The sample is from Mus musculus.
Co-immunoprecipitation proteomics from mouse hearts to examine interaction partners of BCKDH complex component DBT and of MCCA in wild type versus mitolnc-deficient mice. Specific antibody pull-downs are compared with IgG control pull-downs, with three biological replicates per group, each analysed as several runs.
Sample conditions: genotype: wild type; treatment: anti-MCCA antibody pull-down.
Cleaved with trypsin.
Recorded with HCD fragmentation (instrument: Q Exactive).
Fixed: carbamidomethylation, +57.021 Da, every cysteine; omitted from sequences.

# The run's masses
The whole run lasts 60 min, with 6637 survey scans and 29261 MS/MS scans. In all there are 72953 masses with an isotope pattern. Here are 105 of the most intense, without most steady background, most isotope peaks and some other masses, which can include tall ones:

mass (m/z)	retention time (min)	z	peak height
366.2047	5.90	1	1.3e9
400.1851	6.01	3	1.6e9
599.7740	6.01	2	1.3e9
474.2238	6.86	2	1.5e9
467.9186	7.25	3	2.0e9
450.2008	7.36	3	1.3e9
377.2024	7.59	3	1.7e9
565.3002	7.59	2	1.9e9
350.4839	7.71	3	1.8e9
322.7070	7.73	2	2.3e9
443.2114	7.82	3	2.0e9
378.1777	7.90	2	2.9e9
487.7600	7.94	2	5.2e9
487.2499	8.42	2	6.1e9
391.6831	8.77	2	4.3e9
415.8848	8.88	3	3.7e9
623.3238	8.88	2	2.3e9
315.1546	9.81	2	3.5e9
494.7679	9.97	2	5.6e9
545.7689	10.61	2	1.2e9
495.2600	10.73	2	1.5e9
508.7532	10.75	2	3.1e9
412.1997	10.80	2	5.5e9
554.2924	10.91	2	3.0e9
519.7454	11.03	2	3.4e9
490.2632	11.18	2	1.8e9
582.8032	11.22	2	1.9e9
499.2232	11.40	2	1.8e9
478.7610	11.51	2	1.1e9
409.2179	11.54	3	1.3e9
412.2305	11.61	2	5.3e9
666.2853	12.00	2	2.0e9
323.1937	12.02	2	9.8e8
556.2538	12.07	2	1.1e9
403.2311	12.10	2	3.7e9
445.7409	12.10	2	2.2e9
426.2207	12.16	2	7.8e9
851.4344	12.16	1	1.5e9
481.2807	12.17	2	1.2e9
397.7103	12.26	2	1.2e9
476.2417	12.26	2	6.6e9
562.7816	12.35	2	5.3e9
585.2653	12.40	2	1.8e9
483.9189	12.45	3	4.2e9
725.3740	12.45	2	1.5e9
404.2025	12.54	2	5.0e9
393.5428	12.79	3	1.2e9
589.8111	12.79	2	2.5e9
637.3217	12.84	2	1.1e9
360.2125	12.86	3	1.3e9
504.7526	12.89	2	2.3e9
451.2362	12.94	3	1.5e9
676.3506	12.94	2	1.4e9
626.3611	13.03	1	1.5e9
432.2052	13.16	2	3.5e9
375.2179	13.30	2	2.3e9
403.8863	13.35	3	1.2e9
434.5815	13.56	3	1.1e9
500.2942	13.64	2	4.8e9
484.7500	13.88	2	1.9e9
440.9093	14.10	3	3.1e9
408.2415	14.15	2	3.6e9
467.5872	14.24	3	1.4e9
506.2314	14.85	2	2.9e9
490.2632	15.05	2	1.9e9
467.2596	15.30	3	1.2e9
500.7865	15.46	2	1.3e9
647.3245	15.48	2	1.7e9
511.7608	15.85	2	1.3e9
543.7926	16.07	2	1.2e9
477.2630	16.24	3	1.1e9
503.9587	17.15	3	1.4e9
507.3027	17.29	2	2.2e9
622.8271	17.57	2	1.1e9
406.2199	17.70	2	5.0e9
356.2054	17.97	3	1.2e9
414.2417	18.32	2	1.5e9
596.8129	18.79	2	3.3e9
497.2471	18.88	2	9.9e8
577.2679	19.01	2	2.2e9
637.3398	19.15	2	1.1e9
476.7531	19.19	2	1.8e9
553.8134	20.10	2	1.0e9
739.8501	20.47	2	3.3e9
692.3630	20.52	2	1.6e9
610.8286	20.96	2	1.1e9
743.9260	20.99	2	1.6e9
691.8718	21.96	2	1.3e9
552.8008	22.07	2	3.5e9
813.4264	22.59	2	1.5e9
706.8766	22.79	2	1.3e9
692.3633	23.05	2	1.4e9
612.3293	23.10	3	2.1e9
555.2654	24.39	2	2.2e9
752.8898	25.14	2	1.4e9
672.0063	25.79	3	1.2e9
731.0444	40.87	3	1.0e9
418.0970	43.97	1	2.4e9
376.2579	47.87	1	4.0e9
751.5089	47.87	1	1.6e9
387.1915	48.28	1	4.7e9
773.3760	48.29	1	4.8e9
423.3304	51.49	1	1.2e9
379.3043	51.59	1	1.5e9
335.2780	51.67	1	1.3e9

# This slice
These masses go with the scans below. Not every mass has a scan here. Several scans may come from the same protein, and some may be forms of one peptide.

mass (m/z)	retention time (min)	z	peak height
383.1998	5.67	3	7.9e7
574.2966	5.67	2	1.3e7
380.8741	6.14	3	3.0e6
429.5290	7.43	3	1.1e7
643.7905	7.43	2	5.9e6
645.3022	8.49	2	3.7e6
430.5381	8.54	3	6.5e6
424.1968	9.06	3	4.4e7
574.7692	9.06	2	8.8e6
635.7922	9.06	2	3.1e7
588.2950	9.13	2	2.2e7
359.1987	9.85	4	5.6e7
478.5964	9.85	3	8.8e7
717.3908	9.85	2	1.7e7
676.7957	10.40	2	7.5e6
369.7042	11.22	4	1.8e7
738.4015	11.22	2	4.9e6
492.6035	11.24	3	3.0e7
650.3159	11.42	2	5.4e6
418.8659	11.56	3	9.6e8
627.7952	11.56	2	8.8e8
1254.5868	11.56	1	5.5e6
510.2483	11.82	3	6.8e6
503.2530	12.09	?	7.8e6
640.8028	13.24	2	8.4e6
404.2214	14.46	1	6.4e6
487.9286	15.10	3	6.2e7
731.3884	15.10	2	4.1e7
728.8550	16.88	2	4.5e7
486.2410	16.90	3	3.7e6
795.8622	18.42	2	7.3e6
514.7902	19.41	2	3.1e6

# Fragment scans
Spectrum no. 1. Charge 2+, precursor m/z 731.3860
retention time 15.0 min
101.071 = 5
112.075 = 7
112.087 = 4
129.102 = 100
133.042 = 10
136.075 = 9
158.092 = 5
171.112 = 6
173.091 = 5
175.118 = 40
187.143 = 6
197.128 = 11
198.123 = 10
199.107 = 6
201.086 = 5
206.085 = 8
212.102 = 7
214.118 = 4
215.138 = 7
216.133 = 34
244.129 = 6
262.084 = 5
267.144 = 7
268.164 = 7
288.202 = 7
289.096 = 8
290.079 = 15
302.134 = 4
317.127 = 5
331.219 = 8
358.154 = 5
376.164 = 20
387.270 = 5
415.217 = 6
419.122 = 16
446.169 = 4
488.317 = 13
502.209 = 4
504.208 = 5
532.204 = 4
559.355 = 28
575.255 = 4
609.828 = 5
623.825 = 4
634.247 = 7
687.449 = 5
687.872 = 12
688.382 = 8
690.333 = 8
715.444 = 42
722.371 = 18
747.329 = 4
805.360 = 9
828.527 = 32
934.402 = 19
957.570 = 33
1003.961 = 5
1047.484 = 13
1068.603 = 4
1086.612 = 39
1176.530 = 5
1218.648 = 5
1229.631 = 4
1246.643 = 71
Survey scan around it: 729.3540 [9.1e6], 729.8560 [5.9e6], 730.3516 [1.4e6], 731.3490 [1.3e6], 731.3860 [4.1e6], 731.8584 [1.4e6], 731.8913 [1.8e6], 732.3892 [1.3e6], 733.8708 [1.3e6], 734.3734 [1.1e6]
Peak labels: 175.12 = y1 +R, 288.20 = y2 +I, 387.27 = y3 +V, 488.32 = y4 +T, 559.36 = y5 +A, 715.44 = y6 +K[Formyl], 828.53 = y7 +I, 957.57 = y8 +E, 1086.61 = y9 +E, 1246.64 = y10 +C, 623.83 = y10(2+), 687.87 = y11(2+) +K, 216.13 = b2 +SK, 376.16 = b3 +C, 634.25 = b5 +EE, 747.33 = b6 +I, 158.09 = y1-NH3, 1068.60 = y9-H2O, 198.12 = b2-H2O, 199.11 = b2-NH3, 358.15 = b3-H2O, 173.09 = int AT, 262.08 = int CE-CO, 290.08 = int CE, 419.12 = int CEE, 532.20 = int CEEI, 112.09 = imm R-NH3, 133.04 = imm C(cam)
Proposed peptide: SKCEEIK[Formyl]ATVIR - probable

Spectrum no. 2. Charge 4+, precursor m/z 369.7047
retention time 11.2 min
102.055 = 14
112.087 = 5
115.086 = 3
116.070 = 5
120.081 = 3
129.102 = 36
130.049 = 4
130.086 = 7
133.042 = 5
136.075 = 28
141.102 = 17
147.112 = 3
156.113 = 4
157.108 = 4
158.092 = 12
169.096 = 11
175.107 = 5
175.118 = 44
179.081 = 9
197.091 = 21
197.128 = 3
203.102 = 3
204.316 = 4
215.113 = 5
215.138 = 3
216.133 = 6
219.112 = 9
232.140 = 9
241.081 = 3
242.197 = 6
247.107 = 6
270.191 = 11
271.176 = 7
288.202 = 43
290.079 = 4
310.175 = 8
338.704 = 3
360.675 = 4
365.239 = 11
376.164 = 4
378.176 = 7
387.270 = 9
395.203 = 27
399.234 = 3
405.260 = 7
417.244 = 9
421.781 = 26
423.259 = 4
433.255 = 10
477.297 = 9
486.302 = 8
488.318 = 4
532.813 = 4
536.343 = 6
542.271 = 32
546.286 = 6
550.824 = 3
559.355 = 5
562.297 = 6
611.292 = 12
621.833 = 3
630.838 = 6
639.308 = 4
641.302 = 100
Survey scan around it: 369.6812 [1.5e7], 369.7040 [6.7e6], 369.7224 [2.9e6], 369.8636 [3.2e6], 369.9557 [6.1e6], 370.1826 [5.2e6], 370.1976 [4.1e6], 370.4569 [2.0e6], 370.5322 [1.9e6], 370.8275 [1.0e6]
Compared with scan 1, the neutral mass is about 14.03 Da heavier. Recurring here: scan 1's b2, b3, y1, y2, y3, y4 and y5. Moved by the same mass, divided by the ion's charge: that scan's y10(2+) to 630.84.
Peak labels: 175.12 = y1 +R, 288.20 = y2 +I, 387.27 = y3 +V, 488.32 = y4 +T, 559.36 = y5 +A, 365.24 = y6(2+) +K[Acetyl], 421.78 = y7(2+) +I, 486.30 = y8(2+) +E, 550.82 = y9(2+) +E, 630.84 = y10(2+) +C, 216.13 = b2 +SK, 376.16 = b3 +C, 157.11 = y1-H2O, 158.09 = y1-NH3, 270.19 = y2-H2O, 271.18 = y2-NH3, 477.30 = y8-H2O(2+), 621.83 = y10-H2O(2+), 102.06 = imm E, 112.09 = imm R-NH3, 133.04 = imm C(cam)
Proposed peptide: SKCEEIK[Acetyl]ATVIR - favoured or [Acetyl]-SKCEEIKATVIR - outside chance
The site of the modification is ambiguous.

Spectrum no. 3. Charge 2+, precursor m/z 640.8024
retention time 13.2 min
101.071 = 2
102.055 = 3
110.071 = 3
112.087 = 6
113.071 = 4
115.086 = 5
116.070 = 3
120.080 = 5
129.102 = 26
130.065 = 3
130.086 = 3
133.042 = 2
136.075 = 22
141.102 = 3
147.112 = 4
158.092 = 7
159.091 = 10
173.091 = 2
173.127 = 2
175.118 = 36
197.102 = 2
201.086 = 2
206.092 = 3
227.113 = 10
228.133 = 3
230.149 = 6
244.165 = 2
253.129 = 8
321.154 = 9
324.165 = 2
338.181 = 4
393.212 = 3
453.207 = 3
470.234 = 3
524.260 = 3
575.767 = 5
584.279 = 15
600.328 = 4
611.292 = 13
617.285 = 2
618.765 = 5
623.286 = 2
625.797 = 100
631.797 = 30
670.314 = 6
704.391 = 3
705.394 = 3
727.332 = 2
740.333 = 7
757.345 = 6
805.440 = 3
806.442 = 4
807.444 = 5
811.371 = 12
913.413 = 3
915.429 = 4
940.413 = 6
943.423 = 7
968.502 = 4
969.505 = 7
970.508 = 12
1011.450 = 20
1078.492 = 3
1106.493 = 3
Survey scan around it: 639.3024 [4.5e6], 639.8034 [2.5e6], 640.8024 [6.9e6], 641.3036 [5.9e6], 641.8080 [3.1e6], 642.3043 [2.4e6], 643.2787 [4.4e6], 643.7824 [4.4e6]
Peak labels: 175.12 = y1 +R, 338.18 = y2 +Y, 524.26 = y3 +W, 611.29 = y4 +S, 740.33 = y5 +E, 811.37 = y6 +A, 940.41 = y7 +E, 1011.45 = y8 +A, 584.28 = y9(2+) +R, 470.23 = b4, 670.31 = b6 +AE, 757.35 = b7 +S, 943.42 = b8 +W, 1106.49 = b9 +Y, 158.09 = y1-NH3, 321.15 = y2-NH3, 575.77 = y9-NH3(2+), 253.13 = b2-NH3, 324.17 = b3-NH3, 453.21 = b4-NH3, 915.43 = a8, 1078.49 = a9, 631.80 = precursor-H2O(2+), 173.09 = int AE-CO, 201.09 = int AE, 102.06 = imm E, 112.09 = imm R-NH3, 136.08 = imm Y, 159.09 = imm W
Proposed peptide: [Delta:H(2)C(2)]-SRAEAESWYR - probable

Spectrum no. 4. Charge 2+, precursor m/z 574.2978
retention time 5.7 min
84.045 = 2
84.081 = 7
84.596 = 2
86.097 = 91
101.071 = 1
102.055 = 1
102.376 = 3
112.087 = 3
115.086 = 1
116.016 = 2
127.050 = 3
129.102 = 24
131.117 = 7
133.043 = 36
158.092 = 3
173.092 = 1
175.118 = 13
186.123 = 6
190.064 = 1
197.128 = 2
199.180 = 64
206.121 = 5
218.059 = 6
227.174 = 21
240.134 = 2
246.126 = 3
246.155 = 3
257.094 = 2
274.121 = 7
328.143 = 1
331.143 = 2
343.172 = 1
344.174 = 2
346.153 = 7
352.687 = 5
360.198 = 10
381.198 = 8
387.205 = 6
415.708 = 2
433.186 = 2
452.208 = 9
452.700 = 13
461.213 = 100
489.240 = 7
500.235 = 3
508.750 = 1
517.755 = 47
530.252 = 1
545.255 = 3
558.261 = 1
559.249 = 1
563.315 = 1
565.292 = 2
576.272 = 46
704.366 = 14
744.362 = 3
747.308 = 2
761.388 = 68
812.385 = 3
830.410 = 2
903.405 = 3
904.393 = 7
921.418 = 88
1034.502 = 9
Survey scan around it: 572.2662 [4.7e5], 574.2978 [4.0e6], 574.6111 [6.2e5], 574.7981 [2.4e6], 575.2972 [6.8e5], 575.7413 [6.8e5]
Peak labels: 175.12 = y1 +R, 246.16 = y2 +A, 360.20 = y3 +N, 489.24 = y4 +E, 576.27 = y5 +S, 704.37 = y6 +K, 352.69 = y6(2+), 761.39 = y7 +G, 381.20 = y7(2+), 921.42 = y8 +C, 461.21 = y8(2+), 1034.50 = y9 +L, 517.76 = y9(2+), 227.17 = b2 +IL, 387.21 = b3 +C, 158.09 = y1-NH3, 343.17 = y3-NH3, 558.26 = y5-H2O, 559.25 = y5-NH3, 344.17 = y6-NH3(2+), 744.36 = y7-NH3, 903.41 = y8-H2O, 904.39 = y8-NH3, 452.21 = y8-H2O(2+), 452.70 = y8-NH3(2+), 508.75 = y9-H2O(2+), 199.18 = a2, 565.29 = precursor-H2O(2+), 186.12 = int GK, 190.06 = int CG-CO, 218.06 = int CG, 246.13 = int LC-CO, 274.12 = int LC, 331.14 = int LCG, 346.15 = int CGK, 433.19 = int CGKS, 84.05 = imm E-H2O, 84.08 = imm K-NH3, 86.10 = imm L/I, 102.06 = imm E, 112.09 = imm R-NH3, 133.04 = imm C(cam)
Proposed peptide: ILCGKSENAR - secure

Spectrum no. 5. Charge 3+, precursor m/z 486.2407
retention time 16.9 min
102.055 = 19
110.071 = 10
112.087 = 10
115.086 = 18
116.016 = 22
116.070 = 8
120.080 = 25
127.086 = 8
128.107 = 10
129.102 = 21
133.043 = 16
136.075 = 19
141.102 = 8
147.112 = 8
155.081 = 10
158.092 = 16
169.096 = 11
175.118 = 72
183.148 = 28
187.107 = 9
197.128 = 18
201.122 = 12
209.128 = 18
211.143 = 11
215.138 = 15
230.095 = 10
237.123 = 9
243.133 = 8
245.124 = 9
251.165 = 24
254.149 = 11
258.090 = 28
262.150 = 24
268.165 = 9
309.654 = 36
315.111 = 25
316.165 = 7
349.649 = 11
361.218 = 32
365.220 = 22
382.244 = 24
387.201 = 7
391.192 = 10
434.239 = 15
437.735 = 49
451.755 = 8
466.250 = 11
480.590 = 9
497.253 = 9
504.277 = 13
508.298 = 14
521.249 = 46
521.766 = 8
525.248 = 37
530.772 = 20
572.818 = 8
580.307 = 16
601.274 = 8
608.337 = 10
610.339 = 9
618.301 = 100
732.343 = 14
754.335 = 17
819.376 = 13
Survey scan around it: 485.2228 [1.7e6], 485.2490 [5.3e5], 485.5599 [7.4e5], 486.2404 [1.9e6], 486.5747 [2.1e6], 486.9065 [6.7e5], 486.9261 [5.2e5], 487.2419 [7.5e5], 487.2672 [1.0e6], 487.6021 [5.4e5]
Peak labels: 175.12 = y1 +R, 262.15 = y2 +S, 361.22 = y3 +V, 521.25 = y4 +C, 618.30 = y5 +P, 309.65 = y5(2+), 732.34 = y6 +N, 819.38 = y7 +S, 211.14 = b2 +PI, 268.17 = b3 +G, 365.22 = b4 +P, 525.25 = b5 +C, 158.09 = y1-NH3, 245.12 = y2-NH3, 601.27 = y5-NH3, 183.15 = a2, 497.25 = a5, 127.09 = int GP-CO, 155.08 = int GP, 169.10 = int VS-H2O, 187.11 = int VS, 201.12 = int IS, 230.10 = int PC-CO, 258.09 = int PC, 315.11 = int GPC, 112.09 = imm R-NH3, 133.04 = imm C(cam)
Proposed peptide: PIGPCISNPCVSR - secure

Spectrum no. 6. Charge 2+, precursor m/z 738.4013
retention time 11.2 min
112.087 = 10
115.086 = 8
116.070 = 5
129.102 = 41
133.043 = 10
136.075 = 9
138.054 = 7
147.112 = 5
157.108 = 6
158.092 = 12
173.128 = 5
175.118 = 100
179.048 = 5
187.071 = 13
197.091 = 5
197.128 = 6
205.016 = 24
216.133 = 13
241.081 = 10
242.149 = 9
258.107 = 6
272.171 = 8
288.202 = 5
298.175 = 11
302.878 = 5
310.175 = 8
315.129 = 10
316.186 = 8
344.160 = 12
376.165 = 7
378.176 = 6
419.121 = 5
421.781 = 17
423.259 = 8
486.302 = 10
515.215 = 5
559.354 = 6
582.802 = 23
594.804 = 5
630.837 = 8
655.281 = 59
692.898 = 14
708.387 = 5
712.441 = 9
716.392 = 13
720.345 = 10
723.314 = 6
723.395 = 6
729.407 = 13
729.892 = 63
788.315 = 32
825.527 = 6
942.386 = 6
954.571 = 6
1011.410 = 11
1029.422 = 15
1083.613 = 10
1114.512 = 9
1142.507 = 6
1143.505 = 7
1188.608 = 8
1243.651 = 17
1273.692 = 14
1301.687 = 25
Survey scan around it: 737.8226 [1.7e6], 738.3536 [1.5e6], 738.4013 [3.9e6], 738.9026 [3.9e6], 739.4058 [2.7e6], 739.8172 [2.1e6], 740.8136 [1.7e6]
Against scan 1, this peptide measures about 14.03 Da heavier. Shared peaks include that scan's b2, b3, y1, y2 and y5. Shifted by that mass, divided by the ion's charge: that scan's y10(2+) to 630.84.
Peak labels: 175.12 = y1 +R, 288.20 = y2 +I, 559.35 = y5 +ATV, 421.78 = y7(2+) +IK[Acetyl], 486.30 = y8(2+) +E, 630.84 = y10(2+) +CE, 216.13 = b2 +SK, 376.17 = b3 +C, 1188.61 = b10, 594.80 = b10(2+), 1301.69 = b11 +I, 157.11 = y1-H2O, 158.09 = y1-NH3, 712.44 = y6-NH3, 825.53 = y7-NH3, 954.57 = y8-NH3, 1083.61 = y9-NH3, 1243.65 = y10-NH3, 1273.69 = a11, 729.41 = precursor-H2O(2+), 729.89 = precursor-NH3(2+), 242.15 = int K[Acetyl]A, 112.09 = imm R-NH3, 133.04 = imm C(cam)
Proposed peptide: SKCEEIK[Acetyl]ATVIR - favoured

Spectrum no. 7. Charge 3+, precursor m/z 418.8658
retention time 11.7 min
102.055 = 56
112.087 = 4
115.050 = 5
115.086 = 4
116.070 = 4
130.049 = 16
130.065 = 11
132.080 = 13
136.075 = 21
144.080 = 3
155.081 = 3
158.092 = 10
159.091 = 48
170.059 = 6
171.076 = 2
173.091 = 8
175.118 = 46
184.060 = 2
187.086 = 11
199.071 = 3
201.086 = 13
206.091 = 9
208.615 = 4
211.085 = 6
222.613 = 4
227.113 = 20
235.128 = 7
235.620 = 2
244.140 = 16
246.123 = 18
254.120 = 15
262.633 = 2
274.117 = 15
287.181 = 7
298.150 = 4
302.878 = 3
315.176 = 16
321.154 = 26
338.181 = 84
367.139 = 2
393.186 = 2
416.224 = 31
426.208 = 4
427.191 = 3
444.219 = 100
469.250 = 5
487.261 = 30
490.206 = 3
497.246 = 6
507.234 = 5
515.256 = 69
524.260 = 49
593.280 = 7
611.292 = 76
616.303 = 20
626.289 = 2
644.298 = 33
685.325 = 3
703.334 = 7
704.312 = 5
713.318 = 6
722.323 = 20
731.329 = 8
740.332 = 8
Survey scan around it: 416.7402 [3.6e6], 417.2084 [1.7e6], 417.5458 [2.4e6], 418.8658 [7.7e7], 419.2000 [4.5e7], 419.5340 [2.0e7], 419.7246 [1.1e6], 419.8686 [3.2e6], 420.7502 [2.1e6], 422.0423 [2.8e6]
Relative to scan 3, this peptide measures about 26.01 Da lighter. Recurring here: scan 3's y1, y2, y3, y4 and y5. Shifted by that mass: that scan's b4 to 444.22, b6 to 644.30, b7 to 731.33.
Peak labels: 175.12 = y1 +R, 338.18 = y2 +Y, 524.26 = y3 +W, 262.63 = y3(2+), 611.29 = y4 +S, 740.33 = y5 +E, 244.14 = b2 +SR, 315.18 = b3 +A, 158.09 = b3(2+), 444.22 = b4 +E, 222.61 = b4(2+), 515.26 = b5 +A, 644.30 = b6 +E, 731.33 = b7 +S, 321.15 = y2-NH3, 507.23 = y3-NH3, 254.12 = y3-NH3(2+), 593.28 = y4-H2O, 722.32 = y5-H2O, 227.11 = b2-NH3, 298.15 = b3-NH3, 426.21 = b4-H2O, 427.19 = b4-NH3, 497.25 = b5-H2O, 626.29 = b6-H2O, 713.32 = b7-H2O, 287.18 = a3, 416.22 = a4, 487.26 = a5, 616.30 = a6, 703.33 = a7, 173.09 = int AE-CO, 201.09 = int AE, 246.12 = int SW-CO, 274.12 = int SW, 102.06 = imm E, 112.09 = imm R-NH3, 136.08 = imm Y, 159.09 = imm W
Proposed peptide: SRAEAESWYR - secure

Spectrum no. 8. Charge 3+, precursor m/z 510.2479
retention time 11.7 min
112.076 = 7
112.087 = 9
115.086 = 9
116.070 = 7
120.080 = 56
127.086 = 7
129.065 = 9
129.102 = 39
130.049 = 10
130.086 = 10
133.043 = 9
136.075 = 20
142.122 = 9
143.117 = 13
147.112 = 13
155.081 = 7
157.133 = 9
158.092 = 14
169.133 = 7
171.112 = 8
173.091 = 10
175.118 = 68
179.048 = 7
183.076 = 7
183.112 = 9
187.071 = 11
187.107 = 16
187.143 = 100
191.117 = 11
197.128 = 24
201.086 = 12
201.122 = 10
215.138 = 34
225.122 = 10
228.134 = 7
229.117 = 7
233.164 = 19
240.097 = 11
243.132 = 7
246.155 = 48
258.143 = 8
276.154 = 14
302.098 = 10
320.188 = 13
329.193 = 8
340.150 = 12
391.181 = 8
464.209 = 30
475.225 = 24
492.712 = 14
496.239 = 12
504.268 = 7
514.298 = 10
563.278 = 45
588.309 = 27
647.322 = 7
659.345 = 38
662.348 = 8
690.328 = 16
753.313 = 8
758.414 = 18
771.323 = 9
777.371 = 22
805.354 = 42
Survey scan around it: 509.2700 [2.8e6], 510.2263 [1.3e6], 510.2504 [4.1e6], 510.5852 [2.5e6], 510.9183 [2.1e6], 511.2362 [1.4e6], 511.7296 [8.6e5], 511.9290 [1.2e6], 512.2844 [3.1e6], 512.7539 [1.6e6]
Peak labels: 175.12 = y1 +R, 246.16 = y2 +A, 475.23 = y4 +ND, 588.31 = y5 +L, 659.35 = y6 +A, 758.41 = y7 +V, 771.32 = b7, 158.09 = y1-NH3, 183.08 = b2-NH3, 753.31 = b7-H2O, 112.09 = imm R-NH3
Proposed peptide: QAEQQGEVALNDAR - probable

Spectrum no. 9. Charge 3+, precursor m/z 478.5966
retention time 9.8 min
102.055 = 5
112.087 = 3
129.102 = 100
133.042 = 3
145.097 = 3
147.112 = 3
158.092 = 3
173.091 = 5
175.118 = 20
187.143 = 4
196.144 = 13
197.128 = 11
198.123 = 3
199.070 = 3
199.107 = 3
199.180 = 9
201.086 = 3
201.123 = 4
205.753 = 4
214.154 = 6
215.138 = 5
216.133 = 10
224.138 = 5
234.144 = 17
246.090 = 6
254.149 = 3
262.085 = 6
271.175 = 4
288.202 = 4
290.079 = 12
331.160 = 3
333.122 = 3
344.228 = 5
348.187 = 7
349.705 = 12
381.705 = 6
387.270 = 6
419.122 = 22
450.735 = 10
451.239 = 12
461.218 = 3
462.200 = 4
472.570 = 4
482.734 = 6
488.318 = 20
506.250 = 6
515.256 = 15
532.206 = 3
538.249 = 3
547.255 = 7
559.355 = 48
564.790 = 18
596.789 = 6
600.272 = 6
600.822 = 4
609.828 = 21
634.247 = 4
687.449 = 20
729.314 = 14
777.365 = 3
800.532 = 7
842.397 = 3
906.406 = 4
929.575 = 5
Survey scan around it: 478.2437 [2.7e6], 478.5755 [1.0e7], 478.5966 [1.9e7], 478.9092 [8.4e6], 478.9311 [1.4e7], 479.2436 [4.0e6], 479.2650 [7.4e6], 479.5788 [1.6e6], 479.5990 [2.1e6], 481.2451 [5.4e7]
Relative to scan 1, this peptide measures about 27.99 Da lighter. The peaks in common include that scan's b2, b5, y1, y2, y3, y4 and y5. Shifted by that mass, divided by the ion's charge: that scan's y6 to 687.45, y7 to 800.53, y8 to 929.58, y10(2+) to 609.83.
Peak labels: 175.12 = y1 +R, 288.20 = y2 +I, 387.27 = y3 +V, 488.32 = y4 +T, 559.36 = y5 +A, 687.45 = y6 +K, 344.23 = y6(2+), 800.53 = y7 +I, 929.58 = y8 +E, 609.83 = y10(2+) +CE, 216.13 = b2 +SK, 634.25 = b5 +CEE, 158.09 = y1-NH3, 271.18 = y2-NH3, 600.82 = y10-H2O(2+), 198.12 = b2-H2O, 199.11 = b2-NH3, 729.31 = b6-H2O, 515.26 = b9-H2O(2+), 564.79 = b10-H2O(2+), 419.12 = int CEE, 532.21 = int CEEI, 102.06 = imm E, 112.09 = imm R-NH3, 133.04 = imm C(cam)
Proposed peptide: SKCEEIKATVIR - secure

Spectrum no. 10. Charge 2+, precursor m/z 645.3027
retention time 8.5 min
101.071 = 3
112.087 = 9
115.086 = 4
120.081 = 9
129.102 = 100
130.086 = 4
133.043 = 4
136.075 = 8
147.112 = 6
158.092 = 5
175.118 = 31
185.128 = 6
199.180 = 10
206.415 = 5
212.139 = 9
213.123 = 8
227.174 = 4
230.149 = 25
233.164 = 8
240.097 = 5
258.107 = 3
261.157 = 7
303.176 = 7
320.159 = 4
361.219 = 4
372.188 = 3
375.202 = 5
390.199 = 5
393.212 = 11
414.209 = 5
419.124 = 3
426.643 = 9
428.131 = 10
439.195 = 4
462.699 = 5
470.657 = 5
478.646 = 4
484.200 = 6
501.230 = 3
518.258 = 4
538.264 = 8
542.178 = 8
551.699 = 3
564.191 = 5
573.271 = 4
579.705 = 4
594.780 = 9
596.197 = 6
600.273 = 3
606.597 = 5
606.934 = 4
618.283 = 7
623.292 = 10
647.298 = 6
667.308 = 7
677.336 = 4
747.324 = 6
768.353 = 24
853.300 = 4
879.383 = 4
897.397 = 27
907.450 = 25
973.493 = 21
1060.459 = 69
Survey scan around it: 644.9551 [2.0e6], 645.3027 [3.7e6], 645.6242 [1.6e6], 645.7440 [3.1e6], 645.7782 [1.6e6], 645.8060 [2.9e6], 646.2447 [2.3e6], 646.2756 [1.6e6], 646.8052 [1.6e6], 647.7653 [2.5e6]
Peak labels: 175.12 = y1 +R, 439.20 = y3 +TM[Dioxidation], 538.26 = y4 +V, 667.31 = y5 +E, 768.35 = y6 +T, 897.40 = y7 +E, 1060.46 = y8 +Y, 594.78 = y9(2+) +K, 230.15 = b2 +TK, 393.21 = b3 +Y, 158.09 = y1-NH3, 879.38 = y7-H2O, 212.14 = b2-H2O, 213.12 = b2-NH3, 375.20 = b3-H2O, 112.09 = imm R-NH3, 136.08 = imm Y
Proposed peptide: TKYETEVTM[Dioxidation]R - probable

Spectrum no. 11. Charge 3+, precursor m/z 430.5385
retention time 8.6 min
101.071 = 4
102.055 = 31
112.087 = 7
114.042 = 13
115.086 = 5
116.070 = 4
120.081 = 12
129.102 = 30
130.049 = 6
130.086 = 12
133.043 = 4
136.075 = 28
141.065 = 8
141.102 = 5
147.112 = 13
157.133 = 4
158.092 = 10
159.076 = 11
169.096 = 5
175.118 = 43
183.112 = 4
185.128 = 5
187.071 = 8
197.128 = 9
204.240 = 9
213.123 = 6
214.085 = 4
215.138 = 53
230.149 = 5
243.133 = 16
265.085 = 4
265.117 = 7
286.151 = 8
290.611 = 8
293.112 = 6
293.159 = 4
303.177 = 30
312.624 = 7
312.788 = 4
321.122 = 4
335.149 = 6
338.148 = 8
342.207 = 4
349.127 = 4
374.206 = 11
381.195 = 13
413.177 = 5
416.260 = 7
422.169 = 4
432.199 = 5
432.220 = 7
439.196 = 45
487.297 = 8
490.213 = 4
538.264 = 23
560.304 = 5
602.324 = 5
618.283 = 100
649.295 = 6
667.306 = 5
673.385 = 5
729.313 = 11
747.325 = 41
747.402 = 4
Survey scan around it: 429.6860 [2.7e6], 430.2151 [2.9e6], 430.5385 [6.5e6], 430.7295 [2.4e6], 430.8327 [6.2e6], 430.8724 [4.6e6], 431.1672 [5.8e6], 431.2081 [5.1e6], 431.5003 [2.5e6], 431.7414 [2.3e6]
The same neutral mass as scan 10, in a different charge state and at about the same time. Shared peaks include scan 10's b2, y1, y3, y4 and y5.
Peak labels: 175.12 = y1 +R, 338.15 = y2 +M[Dioxidation], 439.20 = y3 +T, 538.26 = y4 +V, 667.31 = y5 +E, 230.15 = b2 +TK, 158.09 = y1-NH3, 321.12 = y2-NH3, 422.17 = y3-NH3, 649.30 = y5-H2O, 213.12 = b2-NH3, 102.06 = imm E, 112.09 = imm R-NH3, 136.08 = imm Y
Proposed peptide: TKYETEVTM[Dioxidation]R - probable

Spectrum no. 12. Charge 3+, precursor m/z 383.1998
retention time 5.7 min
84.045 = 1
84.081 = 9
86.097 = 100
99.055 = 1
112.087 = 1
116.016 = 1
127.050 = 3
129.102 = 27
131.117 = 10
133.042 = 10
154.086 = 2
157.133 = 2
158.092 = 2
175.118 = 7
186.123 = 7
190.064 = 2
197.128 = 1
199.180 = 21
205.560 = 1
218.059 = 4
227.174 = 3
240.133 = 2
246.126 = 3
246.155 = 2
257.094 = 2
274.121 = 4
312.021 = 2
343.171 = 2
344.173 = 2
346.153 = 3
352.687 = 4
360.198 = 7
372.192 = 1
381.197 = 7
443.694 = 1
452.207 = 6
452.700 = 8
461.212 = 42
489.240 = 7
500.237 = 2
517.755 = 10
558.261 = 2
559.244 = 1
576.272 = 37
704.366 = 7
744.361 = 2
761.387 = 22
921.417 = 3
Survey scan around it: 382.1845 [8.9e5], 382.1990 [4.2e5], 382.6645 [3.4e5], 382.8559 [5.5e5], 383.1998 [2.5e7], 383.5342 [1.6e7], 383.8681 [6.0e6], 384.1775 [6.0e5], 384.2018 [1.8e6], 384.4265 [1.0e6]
Same neutral mass as scan 4, at another charge and at about the same time. The peaks in common include that scan's y5, y6, y6(2+), y7, y7(2+), y8, y8(2+) and y9(2+).
Peak labels: 175.12 = y1 +R, 246.16 = y2 +A, 360.20 = y3 +N, 489.24 = y4 +E, 576.27 = y5 +S, 704.37 = y6 +K, 352.69 = y6(2+), 761.39 = y7 +G, 381.20 = y7(2+), 921.42 = y8 +C, 461.21 = y8(2+), 517.76 = y9(2+) +L, 227.17 = b2 +IL, 158.09 = y1-NH3, 343.17 = y3-NH3, 558.26 = y5-H2O, 559.24 = y5-NH3, 344.17 = y6-NH3(2+), 744.36 = y7-NH3, 372.19 = y7-H2O(2+), 452.21 = y8-H2O(2+), 452.70 = y8-NH3(2+), 199.18 = a2, 186.12 = int GK, 190.06 = int CG-CO, 218.06 = int CG, 246.13 = int LC-CO, 274.12 = int LC, 346.15 = int CGK, 84.05 = imm E-H2O, 84.08 = imm K-NH3, 86.10 = imm L/I, 112.09 = imm R-NH3, 133.04 = imm C(cam)
Proposed peptide: ILCGKSENAR - secure

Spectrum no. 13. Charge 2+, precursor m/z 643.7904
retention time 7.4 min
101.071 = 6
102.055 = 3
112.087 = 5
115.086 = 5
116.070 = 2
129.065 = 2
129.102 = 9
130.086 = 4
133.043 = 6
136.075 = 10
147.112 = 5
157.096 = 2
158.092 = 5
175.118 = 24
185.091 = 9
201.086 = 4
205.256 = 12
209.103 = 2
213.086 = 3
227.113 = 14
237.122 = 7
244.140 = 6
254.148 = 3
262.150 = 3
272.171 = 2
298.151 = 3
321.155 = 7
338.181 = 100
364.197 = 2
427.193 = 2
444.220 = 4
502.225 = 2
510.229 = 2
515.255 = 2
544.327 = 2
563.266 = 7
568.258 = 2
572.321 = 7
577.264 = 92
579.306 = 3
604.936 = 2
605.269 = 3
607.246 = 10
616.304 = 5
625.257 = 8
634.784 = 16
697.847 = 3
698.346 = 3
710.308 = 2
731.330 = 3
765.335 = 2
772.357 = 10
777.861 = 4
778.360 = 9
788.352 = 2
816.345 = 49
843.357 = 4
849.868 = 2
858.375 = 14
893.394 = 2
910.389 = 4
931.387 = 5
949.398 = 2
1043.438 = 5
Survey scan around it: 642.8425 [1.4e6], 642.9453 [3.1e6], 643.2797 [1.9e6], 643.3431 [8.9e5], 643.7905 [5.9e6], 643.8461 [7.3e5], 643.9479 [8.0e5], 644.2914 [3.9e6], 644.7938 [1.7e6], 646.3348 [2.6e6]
Relative to scan 7, this peptide measures about 31.99 Da heavier. Shared peaks include that scan's b2, b4, b5, b7, y1 and y2.
Peak labels: 175.12 = y1 +R, 338.18 = y2 +Y, 843.36 = y6, 1043.44 = y8 +AE, 244.14 = b2 +SR, 444.22 = b4 +AE, 515.26 = b5 +A, 731.33 = b7 +ES, 949.40 = b8 +W[Dioxidation], 158.09 = y1-NH3, 321.16 = y2-NH3, 227.11 = b2-NH3, 298.15 = b3-NH3, 427.19 = b4-NH3, 931.39 = b8-H2O, 634.78 = precursor-H2O(2+), 102.06 = imm E, 112.09 = imm R-NH3, 136.08 = imm Y
Proposed peptide: SRAEAESW[Dioxidation]YR - probable

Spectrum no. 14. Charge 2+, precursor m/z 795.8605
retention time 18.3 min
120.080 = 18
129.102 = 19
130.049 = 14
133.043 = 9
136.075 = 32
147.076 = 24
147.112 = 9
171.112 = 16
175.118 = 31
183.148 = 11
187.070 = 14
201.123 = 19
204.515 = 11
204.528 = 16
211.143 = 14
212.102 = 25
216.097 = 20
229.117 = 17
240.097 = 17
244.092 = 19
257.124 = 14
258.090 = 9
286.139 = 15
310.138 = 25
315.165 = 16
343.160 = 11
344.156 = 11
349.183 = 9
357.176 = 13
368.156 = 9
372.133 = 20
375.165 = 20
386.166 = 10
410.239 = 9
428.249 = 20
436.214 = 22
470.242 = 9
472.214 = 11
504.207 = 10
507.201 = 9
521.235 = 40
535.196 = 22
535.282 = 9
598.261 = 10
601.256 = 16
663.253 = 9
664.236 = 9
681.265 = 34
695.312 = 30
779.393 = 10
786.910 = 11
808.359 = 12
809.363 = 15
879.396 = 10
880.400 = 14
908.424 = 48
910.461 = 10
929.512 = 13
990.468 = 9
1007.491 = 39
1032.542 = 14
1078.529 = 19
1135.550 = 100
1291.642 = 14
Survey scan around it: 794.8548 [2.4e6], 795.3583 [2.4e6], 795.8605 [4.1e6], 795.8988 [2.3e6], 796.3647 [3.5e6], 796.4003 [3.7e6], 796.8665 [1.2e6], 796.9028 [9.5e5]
Peak labels: 147.08 = y1 +Q, 310.14 = y2 +Y, 521.24 = y4 +PN, 681.27 = y5 +C, 990.47 = y8 +PLV, 216.10 = b2 +SQ, 344.16 = b3 +Q, 472.21 = b4 +Q, 601.26 = b5 +E, 910.46 = b8 +PLV, 130.05 = y1-NH3, 504.21 = y4-NH3, 664.24 = y5-NH3, 368.16 = int QQE-H2O, 372.13 = int CPN, 375.17 = int PNY, 386.17 = int QQE, 470.24 = int PLVC, 535.20 = int CPNY, 133.04 = imm C(cam), 136.08 = imm Y
Proposed peptide: SQQQEPLVCPNYQ - secure

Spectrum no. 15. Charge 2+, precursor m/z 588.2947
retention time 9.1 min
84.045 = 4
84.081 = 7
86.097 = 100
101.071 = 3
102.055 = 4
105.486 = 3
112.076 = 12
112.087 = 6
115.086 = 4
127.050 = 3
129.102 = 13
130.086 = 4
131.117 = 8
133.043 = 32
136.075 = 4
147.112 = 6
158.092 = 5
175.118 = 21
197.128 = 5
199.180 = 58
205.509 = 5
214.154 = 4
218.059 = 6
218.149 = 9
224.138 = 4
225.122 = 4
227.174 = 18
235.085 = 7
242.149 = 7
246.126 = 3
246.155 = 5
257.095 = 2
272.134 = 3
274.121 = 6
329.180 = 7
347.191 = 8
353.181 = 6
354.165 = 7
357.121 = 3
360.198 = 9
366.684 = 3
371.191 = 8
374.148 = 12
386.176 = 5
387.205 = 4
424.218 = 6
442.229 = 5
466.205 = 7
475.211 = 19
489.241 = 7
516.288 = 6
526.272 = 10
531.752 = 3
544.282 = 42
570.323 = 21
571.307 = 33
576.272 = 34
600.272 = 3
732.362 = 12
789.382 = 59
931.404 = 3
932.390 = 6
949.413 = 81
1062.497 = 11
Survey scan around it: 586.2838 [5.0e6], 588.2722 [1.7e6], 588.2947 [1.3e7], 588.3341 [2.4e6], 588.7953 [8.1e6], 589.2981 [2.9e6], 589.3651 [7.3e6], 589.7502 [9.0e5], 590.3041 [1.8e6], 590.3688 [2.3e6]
Compared with scan 4, the neutral mass is about 27.99 Da heavier. The peaks in common include scan 4's b2, b3, y1, y2, y3, y4 and y5. Shifted by that mass, divided by the ion's charge: that scan's y6 to 732.36, y6(2+) to 366.68, y7 to 789.38, y8 to 949.41, y8(2+) to 475.21.
Peak labels: 175.12 = y1 +R, 246.16 = y2 +A, 360.20 = y3 +N, 489.24 = y4 +E, 576.27 = y5 +S, 732.36 = y6 +K[Formyl], 366.68 = y6(2+), 789.38 = y7 +G, 949.41 = y8 +C, 475.21 = y8(2+), 1062.50 = y9 +L, 531.75 = y9(2+), 227.17 = b2 +IL, 387.21 = b3 +C, 158.09 = y1-NH3, 931.40 = y8-H2O, 932.39 = y8-NH3, 466.21 = y8-H2O(2+), 199.18 = a2, 218.06 = int CG, 246.13 = int LC-CO, 274.12 = int LC, 374.15 = int CGK[Formyl], 84.05 = imm E-H2O, 86.10 = imm L/I, 102.06 = imm E, 112.09 = imm R-NH3, 133.04 = imm C(cam)
Proposed peptide: ILCGK[Formyl]SENAR - probable

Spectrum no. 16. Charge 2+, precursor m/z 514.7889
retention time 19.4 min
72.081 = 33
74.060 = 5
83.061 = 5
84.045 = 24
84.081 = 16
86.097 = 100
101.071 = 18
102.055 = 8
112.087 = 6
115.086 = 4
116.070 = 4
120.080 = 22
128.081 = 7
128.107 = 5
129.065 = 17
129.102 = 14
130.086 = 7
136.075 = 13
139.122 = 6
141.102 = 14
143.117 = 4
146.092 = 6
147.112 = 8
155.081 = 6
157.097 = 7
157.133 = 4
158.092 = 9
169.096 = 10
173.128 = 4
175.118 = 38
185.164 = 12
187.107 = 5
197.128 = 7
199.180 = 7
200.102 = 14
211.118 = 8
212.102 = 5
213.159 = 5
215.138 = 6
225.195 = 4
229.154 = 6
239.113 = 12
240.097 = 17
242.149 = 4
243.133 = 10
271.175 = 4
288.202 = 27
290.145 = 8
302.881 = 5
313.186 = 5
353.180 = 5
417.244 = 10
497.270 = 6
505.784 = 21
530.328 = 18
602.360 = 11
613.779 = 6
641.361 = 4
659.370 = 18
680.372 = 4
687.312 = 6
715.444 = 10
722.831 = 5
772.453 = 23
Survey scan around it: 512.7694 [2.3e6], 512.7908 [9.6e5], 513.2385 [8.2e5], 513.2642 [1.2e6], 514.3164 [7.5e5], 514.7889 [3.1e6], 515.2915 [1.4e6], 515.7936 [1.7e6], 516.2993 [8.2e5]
Peak labels: 175.12 = y1 +R, 288.20 = y2 +L, 417.24 = y3 +E, 530.33 = y4 +I, 659.37 = y5 +E, 772.45 = y6 +L, 158.09 = y1-NH3, 271.18 = y2-NH3, 641.36 = y5-H2O, 239.11 = b2-H2O, 240.10 = b2-NH3, 353.18 = b3-NH3, 101.07 = a1, 505.78 = precursor-H2O(2+), 215.14 = int LE-CO, 242.15 = int QL, 243.13 = int LE, 84.05 = imm E-H2O, 86.10 = imm L/I, 102.06 = imm E, 112.09 = imm R-NH3
Proposed peptide: QQLEIELR - secure
Protein: Desmoplakin (Dsp, E9Q557)

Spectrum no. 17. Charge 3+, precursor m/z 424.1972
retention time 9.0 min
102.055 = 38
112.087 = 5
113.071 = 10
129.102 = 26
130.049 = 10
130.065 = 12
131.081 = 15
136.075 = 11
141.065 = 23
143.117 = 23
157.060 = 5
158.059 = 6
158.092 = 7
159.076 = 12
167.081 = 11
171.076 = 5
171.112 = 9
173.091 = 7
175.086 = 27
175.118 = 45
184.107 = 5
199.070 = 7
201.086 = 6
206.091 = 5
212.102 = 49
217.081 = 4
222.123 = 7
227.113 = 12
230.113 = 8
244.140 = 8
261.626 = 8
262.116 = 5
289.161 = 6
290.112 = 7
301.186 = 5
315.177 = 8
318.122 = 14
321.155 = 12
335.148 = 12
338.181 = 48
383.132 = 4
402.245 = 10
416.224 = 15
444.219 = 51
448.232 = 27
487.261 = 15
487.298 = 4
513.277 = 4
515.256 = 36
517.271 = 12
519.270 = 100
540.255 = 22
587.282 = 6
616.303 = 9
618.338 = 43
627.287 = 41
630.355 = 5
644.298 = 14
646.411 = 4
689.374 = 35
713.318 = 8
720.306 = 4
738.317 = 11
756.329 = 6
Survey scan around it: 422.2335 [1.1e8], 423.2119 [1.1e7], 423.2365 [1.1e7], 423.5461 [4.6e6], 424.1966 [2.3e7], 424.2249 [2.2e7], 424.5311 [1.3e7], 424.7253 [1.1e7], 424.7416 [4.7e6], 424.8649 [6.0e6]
Relative to scan 7, this peptide measures about 15.99 Da heavier. Shared peaks include scan 7's b2, b3, b3(2+), b4, b5, b6, y1 and y2. Shifted by that mass: scan 7's y3 to 540.26, y4 to 627.29, y5 to 756.33.
Peak labels: 175.12 = y1 +R, 338.18 = y2 +Y, 540.26 = y3 +W[Oxidation], 627.29 = y4 +S, 756.33 = y5 +E, 244.14 = b2 +SR, 315.18 = b3 +A, 158.09 = b3(2+), 444.22 = b4 +E, 515.26 = b5 +A, 644.30 = b6 +E, 321.16 = y2-NH3, 262.12 = y3-NH3(2+), 738.32 = y5-H2O, 227.11 = b2-NH3, 713.32 = b7-H2O, 416.22 = a4, 487.26 = a5, 616.30 = a6, 102.06 = imm E, 112.09 = imm R-NH3, 136.08 = imm Y
Proposed peptide: SRAEAESW[Oxidation]YR - probable

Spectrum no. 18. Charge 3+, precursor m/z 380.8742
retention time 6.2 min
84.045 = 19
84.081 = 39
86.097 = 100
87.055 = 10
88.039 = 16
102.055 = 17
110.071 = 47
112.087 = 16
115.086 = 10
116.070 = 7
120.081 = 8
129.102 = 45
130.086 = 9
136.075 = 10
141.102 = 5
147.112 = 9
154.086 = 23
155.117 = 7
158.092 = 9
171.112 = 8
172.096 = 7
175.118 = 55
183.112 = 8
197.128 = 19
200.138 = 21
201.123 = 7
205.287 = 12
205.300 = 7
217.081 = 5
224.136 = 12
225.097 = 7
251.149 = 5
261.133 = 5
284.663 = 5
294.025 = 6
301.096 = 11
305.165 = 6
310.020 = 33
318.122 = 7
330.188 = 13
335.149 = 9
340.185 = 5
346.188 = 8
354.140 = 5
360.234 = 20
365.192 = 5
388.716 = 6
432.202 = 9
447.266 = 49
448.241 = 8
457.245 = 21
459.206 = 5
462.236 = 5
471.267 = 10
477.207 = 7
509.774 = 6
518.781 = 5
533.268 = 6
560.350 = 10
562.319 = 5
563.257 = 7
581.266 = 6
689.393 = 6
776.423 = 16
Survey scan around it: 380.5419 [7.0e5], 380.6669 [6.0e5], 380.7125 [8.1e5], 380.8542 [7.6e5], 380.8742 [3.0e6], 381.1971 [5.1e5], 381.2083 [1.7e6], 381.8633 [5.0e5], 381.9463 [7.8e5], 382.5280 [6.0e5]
Peak labels: 175.12 = y1 +R, 360.23 = y3 +GK, 447.27 = y4 +S, 224.14 = y4(2+), 560.35 = y5 +I, 689.39 = y6 +E, 776.42 = y7 +S, 388.72 = y7(2+), 457.25 = y8(2+) +H, 305.17 = y8(3+), 365.19 = b3 +NLH, 581.27 = b5 +SE, 158.09 = y1-NH3, 448.24 = y8-H2O(2+), 563.26 = b5-H2O, 87.06 = a1, 200.14 = a2, 183.11 = int IS-H2O, 201.12 = int IS, 217.08 = int SE, 225.10 = int HS, 251.15 = int LH, 354.14 = int HSE, 84.05 = imm E-H2O, 84.08 = imm K-NH3, 86.10 = imm L/I, 102.06 = imm E, 110.07 = imm H, 112.09 = imm R-NH3
Proposed peptide: NLHSEISGKR - secure
Protein: Desmoplakin (Dsp, E9Q557)

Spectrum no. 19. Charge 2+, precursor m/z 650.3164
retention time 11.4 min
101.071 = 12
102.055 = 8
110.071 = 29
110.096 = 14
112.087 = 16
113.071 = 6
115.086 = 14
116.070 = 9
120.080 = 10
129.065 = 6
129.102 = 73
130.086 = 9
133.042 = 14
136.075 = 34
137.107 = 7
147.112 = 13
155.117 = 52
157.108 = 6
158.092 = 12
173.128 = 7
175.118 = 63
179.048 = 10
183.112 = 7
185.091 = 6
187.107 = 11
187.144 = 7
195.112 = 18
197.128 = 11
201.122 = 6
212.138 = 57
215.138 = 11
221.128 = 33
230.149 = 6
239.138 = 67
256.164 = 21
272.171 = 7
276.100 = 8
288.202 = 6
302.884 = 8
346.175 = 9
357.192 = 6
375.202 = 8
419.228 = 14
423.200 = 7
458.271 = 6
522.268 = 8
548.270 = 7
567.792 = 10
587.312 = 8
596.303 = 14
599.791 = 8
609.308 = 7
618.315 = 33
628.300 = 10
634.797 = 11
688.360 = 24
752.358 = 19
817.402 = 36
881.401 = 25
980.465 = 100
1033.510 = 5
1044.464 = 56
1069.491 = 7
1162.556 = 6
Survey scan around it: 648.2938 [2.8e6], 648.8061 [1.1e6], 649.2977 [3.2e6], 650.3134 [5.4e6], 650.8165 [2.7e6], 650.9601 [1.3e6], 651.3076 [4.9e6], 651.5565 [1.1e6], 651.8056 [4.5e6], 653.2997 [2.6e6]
Peak labels: 175.12 = y1 +R, 423.20 = y3 +TM[Oxidation], 522.27 = y4 +V, 752.36 = y6 +TE, 881.40 = y7 +E, 1044.46 = y8 +Y, 256.16 = b2 +[Delta:H(2)C(2)]-TK, 419.23 = b3 +Y, 548.27 = b4 +E, 157.11 = y1-H2O, 158.09 = y1-NH3, 458.27 = y4-CH4SO, 587.31 = y5-CH4SO, 688.36 = y6-CH4SO, 817.40 = y7-CH4SO, 980.47 = y8-CH4SO, 239.14 = b2-NH3, 618.32 = precursor-CH4SO(2+), 102.06 = imm E, 112.09 = imm R-NH3, 136.08 = imm Y
Proposed peptide: [Delta:H(2)C(2)]-TKYETEVTM[Oxidation]R - favoured

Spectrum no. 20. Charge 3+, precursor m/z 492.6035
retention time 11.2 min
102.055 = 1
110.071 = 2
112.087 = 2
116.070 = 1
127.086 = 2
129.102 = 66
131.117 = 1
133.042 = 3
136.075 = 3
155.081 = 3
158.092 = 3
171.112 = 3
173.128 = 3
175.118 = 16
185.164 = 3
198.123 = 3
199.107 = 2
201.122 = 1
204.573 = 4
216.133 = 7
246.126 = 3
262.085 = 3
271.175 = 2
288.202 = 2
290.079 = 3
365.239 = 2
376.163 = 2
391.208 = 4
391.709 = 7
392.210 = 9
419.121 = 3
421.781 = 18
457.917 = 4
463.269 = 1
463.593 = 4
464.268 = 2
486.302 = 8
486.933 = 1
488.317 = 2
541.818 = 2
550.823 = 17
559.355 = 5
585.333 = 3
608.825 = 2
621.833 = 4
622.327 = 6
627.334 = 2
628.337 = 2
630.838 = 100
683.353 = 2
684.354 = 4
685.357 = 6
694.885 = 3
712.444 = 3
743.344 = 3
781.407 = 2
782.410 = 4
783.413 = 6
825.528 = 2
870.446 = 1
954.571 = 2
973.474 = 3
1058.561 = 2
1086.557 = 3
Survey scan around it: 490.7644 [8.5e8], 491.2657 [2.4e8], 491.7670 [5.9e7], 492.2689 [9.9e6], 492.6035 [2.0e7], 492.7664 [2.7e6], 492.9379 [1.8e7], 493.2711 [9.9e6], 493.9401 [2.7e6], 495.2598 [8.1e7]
Peak labels: 175.12 = y1 +R, 288.20 = y2 +I, 488.32 = y4 +TV, 559.36 = y5 +A, 365.24 = y6(2+) +K[Acetyl], 421.78 = y7(2+) +I, 486.30 = y8(2+) +E, 550.82 = y9(2+) +E, 630.84 = y10(2+) +C, 694.89 = y11(2+) +K, 463.59 = y11(3+), 216.13 = b2 +SK, 376.16 = b3 +C, 158.09 = y1-NH3, 271.18 = y2-NH3, 712.44 = y6-NH3, 825.53 = y7-NH3, 954.57 = y8-NH3, 541.82 = y9-H2O(2+), 621.83 = y10-H2O(2+), 622.33 = y10-NH3(2+), 198.12 = b2-H2O, 199.11 = b2-NH3, 486.93 = precursor-NH3(3+), 173.13 = int TV-CO, 201.12 = int TV, 262.09 = int CE-CO, 290.08 = int CE, 419.12 = int CEE, 102.06 = imm E, 112.09 = imm R-NH3, 133.04 = imm C(cam)
Proposed peptide: SKCEEIK[Acetyl]ATVIR - outside chance

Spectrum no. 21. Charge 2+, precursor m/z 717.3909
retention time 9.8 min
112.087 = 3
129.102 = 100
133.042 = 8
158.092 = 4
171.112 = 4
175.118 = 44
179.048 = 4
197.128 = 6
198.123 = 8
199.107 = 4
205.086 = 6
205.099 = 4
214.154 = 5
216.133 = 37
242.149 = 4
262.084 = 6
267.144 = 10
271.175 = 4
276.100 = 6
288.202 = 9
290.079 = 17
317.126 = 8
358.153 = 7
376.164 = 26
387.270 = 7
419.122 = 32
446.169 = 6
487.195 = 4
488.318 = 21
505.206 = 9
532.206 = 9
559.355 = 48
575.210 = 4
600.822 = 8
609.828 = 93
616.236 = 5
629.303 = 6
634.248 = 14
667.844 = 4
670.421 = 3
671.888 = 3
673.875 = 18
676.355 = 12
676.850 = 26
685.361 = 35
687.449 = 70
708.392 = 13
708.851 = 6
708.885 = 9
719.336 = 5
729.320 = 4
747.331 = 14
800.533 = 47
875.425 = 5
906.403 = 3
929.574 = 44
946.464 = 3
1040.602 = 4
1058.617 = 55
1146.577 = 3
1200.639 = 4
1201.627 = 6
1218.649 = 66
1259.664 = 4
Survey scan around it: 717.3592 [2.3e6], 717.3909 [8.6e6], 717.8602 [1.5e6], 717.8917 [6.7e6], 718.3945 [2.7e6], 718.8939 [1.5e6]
Same neutral mass as scan 9, in a different charge state and at about the same time. Recurring here: that scan's y2, y3, y4, y5, y6, y7, y8 and y10(2+).
Peak labels: 175.12 = y1 +R, 288.20 = y2 +I, 387.27 = y3 +V, 488.32 = y4 +T, 559.36 = y5 +A, 687.45 = y6 +K, 800.53 = y7 +I, 929.57 = y8 +E, 1058.62 = y9 +E, 1218.65 = y10 +C, 609.83 = y10(2+), 673.88 = y11(2+) +K, 216.13 = b2 +SK, 376.16 = b3 +C, 505.21 = b4 +E, 634.25 = b5 +E, 747.33 = b6 +I, 875.43 = b7 +K, 946.46 = b8 +A, 1146.58 = b10 +TV, 1259.66 = b11 +I, 158.09 = y1-NH3, 271.18 = y2-NH3, 670.42 = y6-NH3, 1040.60 = y9-H2O, 1200.64 = y10-H2O, 1201.63 = y10-NH3, 600.82 = y10-H2O(2+), 198.12 = b2-H2O, 199.11 = b2-NH3, 358.15 = b3-H2O, 487.20 = b4-H2O, 616.24 = b5-H2O, 729.32 = b6-H2O, 719.34 = a6, 708.39 = precursor-H2O(2+), 262.08 = int CE-CO, 290.08 = int CE, 419.12 = int CEE, 532.21 = int CEEI, 112.09 = imm R-NH3, 133.04 = imm C(cam)
Proposed peptide: SKCEEIKATVIR - secure

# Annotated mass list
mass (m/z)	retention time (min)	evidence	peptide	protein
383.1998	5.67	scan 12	ILCGKSENAR	-
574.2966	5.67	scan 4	ILCGKSENAR	-
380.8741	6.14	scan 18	NLHSEISGKR	Dsp
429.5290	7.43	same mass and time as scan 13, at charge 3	SRAEAESW[Dioxidation]YR	-
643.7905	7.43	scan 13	SRAEAESW[Dioxidation]YR	-
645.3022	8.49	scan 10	TKYETEVTM[Dioxidation]R	-
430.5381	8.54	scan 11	TKYETEVTM[Dioxidation]R	-
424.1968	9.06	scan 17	SRAEAESW[Oxidation]YR	-
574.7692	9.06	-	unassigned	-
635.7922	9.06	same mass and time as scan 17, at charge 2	SRAEAESW[Oxidation]YR	-
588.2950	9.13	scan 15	ILCGK[Formyl]SENAR	-
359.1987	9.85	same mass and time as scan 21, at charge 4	SKCEEIKATVIR	-
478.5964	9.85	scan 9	SKCEEIKATVIR	-
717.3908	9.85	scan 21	SKCEEIKATVIR	-
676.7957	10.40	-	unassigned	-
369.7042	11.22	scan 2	SKCEEIK[Acetyl]ATVIR (site uncertain)	-
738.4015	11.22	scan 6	SKCEEIK[Acetyl]ATVIR (uncertain)	-
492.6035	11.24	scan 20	SKCEEIK[Acetyl]ATVIR (only a guess)	-
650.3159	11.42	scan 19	[Delta:H(2)C(2)]-TKYETEVTM[Oxidation]R (uncertain)	-
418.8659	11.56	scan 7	SRAEAESWYR	-
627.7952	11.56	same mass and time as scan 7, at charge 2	SRAEAESWYR	-
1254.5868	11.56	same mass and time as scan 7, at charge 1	SRAEAESWYR	-
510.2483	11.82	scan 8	QAEQQGEVALNDAR	-
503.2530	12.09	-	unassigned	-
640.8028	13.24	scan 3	[Delta:H(2)C(2)]-SRAEAESWYR	-
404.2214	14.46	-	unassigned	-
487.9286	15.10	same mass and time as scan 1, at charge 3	SKCEEIK[Formyl]ATVIR	-
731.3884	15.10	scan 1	SKCEEIK[Formyl]ATVIR	-
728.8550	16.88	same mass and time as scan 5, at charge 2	PIGPCISNPCVSR	-
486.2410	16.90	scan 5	PIGPCISNPCVSR	-
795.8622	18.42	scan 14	SQQQEPLVCPNYQ	-
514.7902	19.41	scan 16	QQLEIELR	Dsp

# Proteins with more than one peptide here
- Scans 16 and 18: 2 peptides of Desmoplakin (Dsp, E9Q557). These scans cover residues 944-953 and 1457-1464 of its 2883 residues.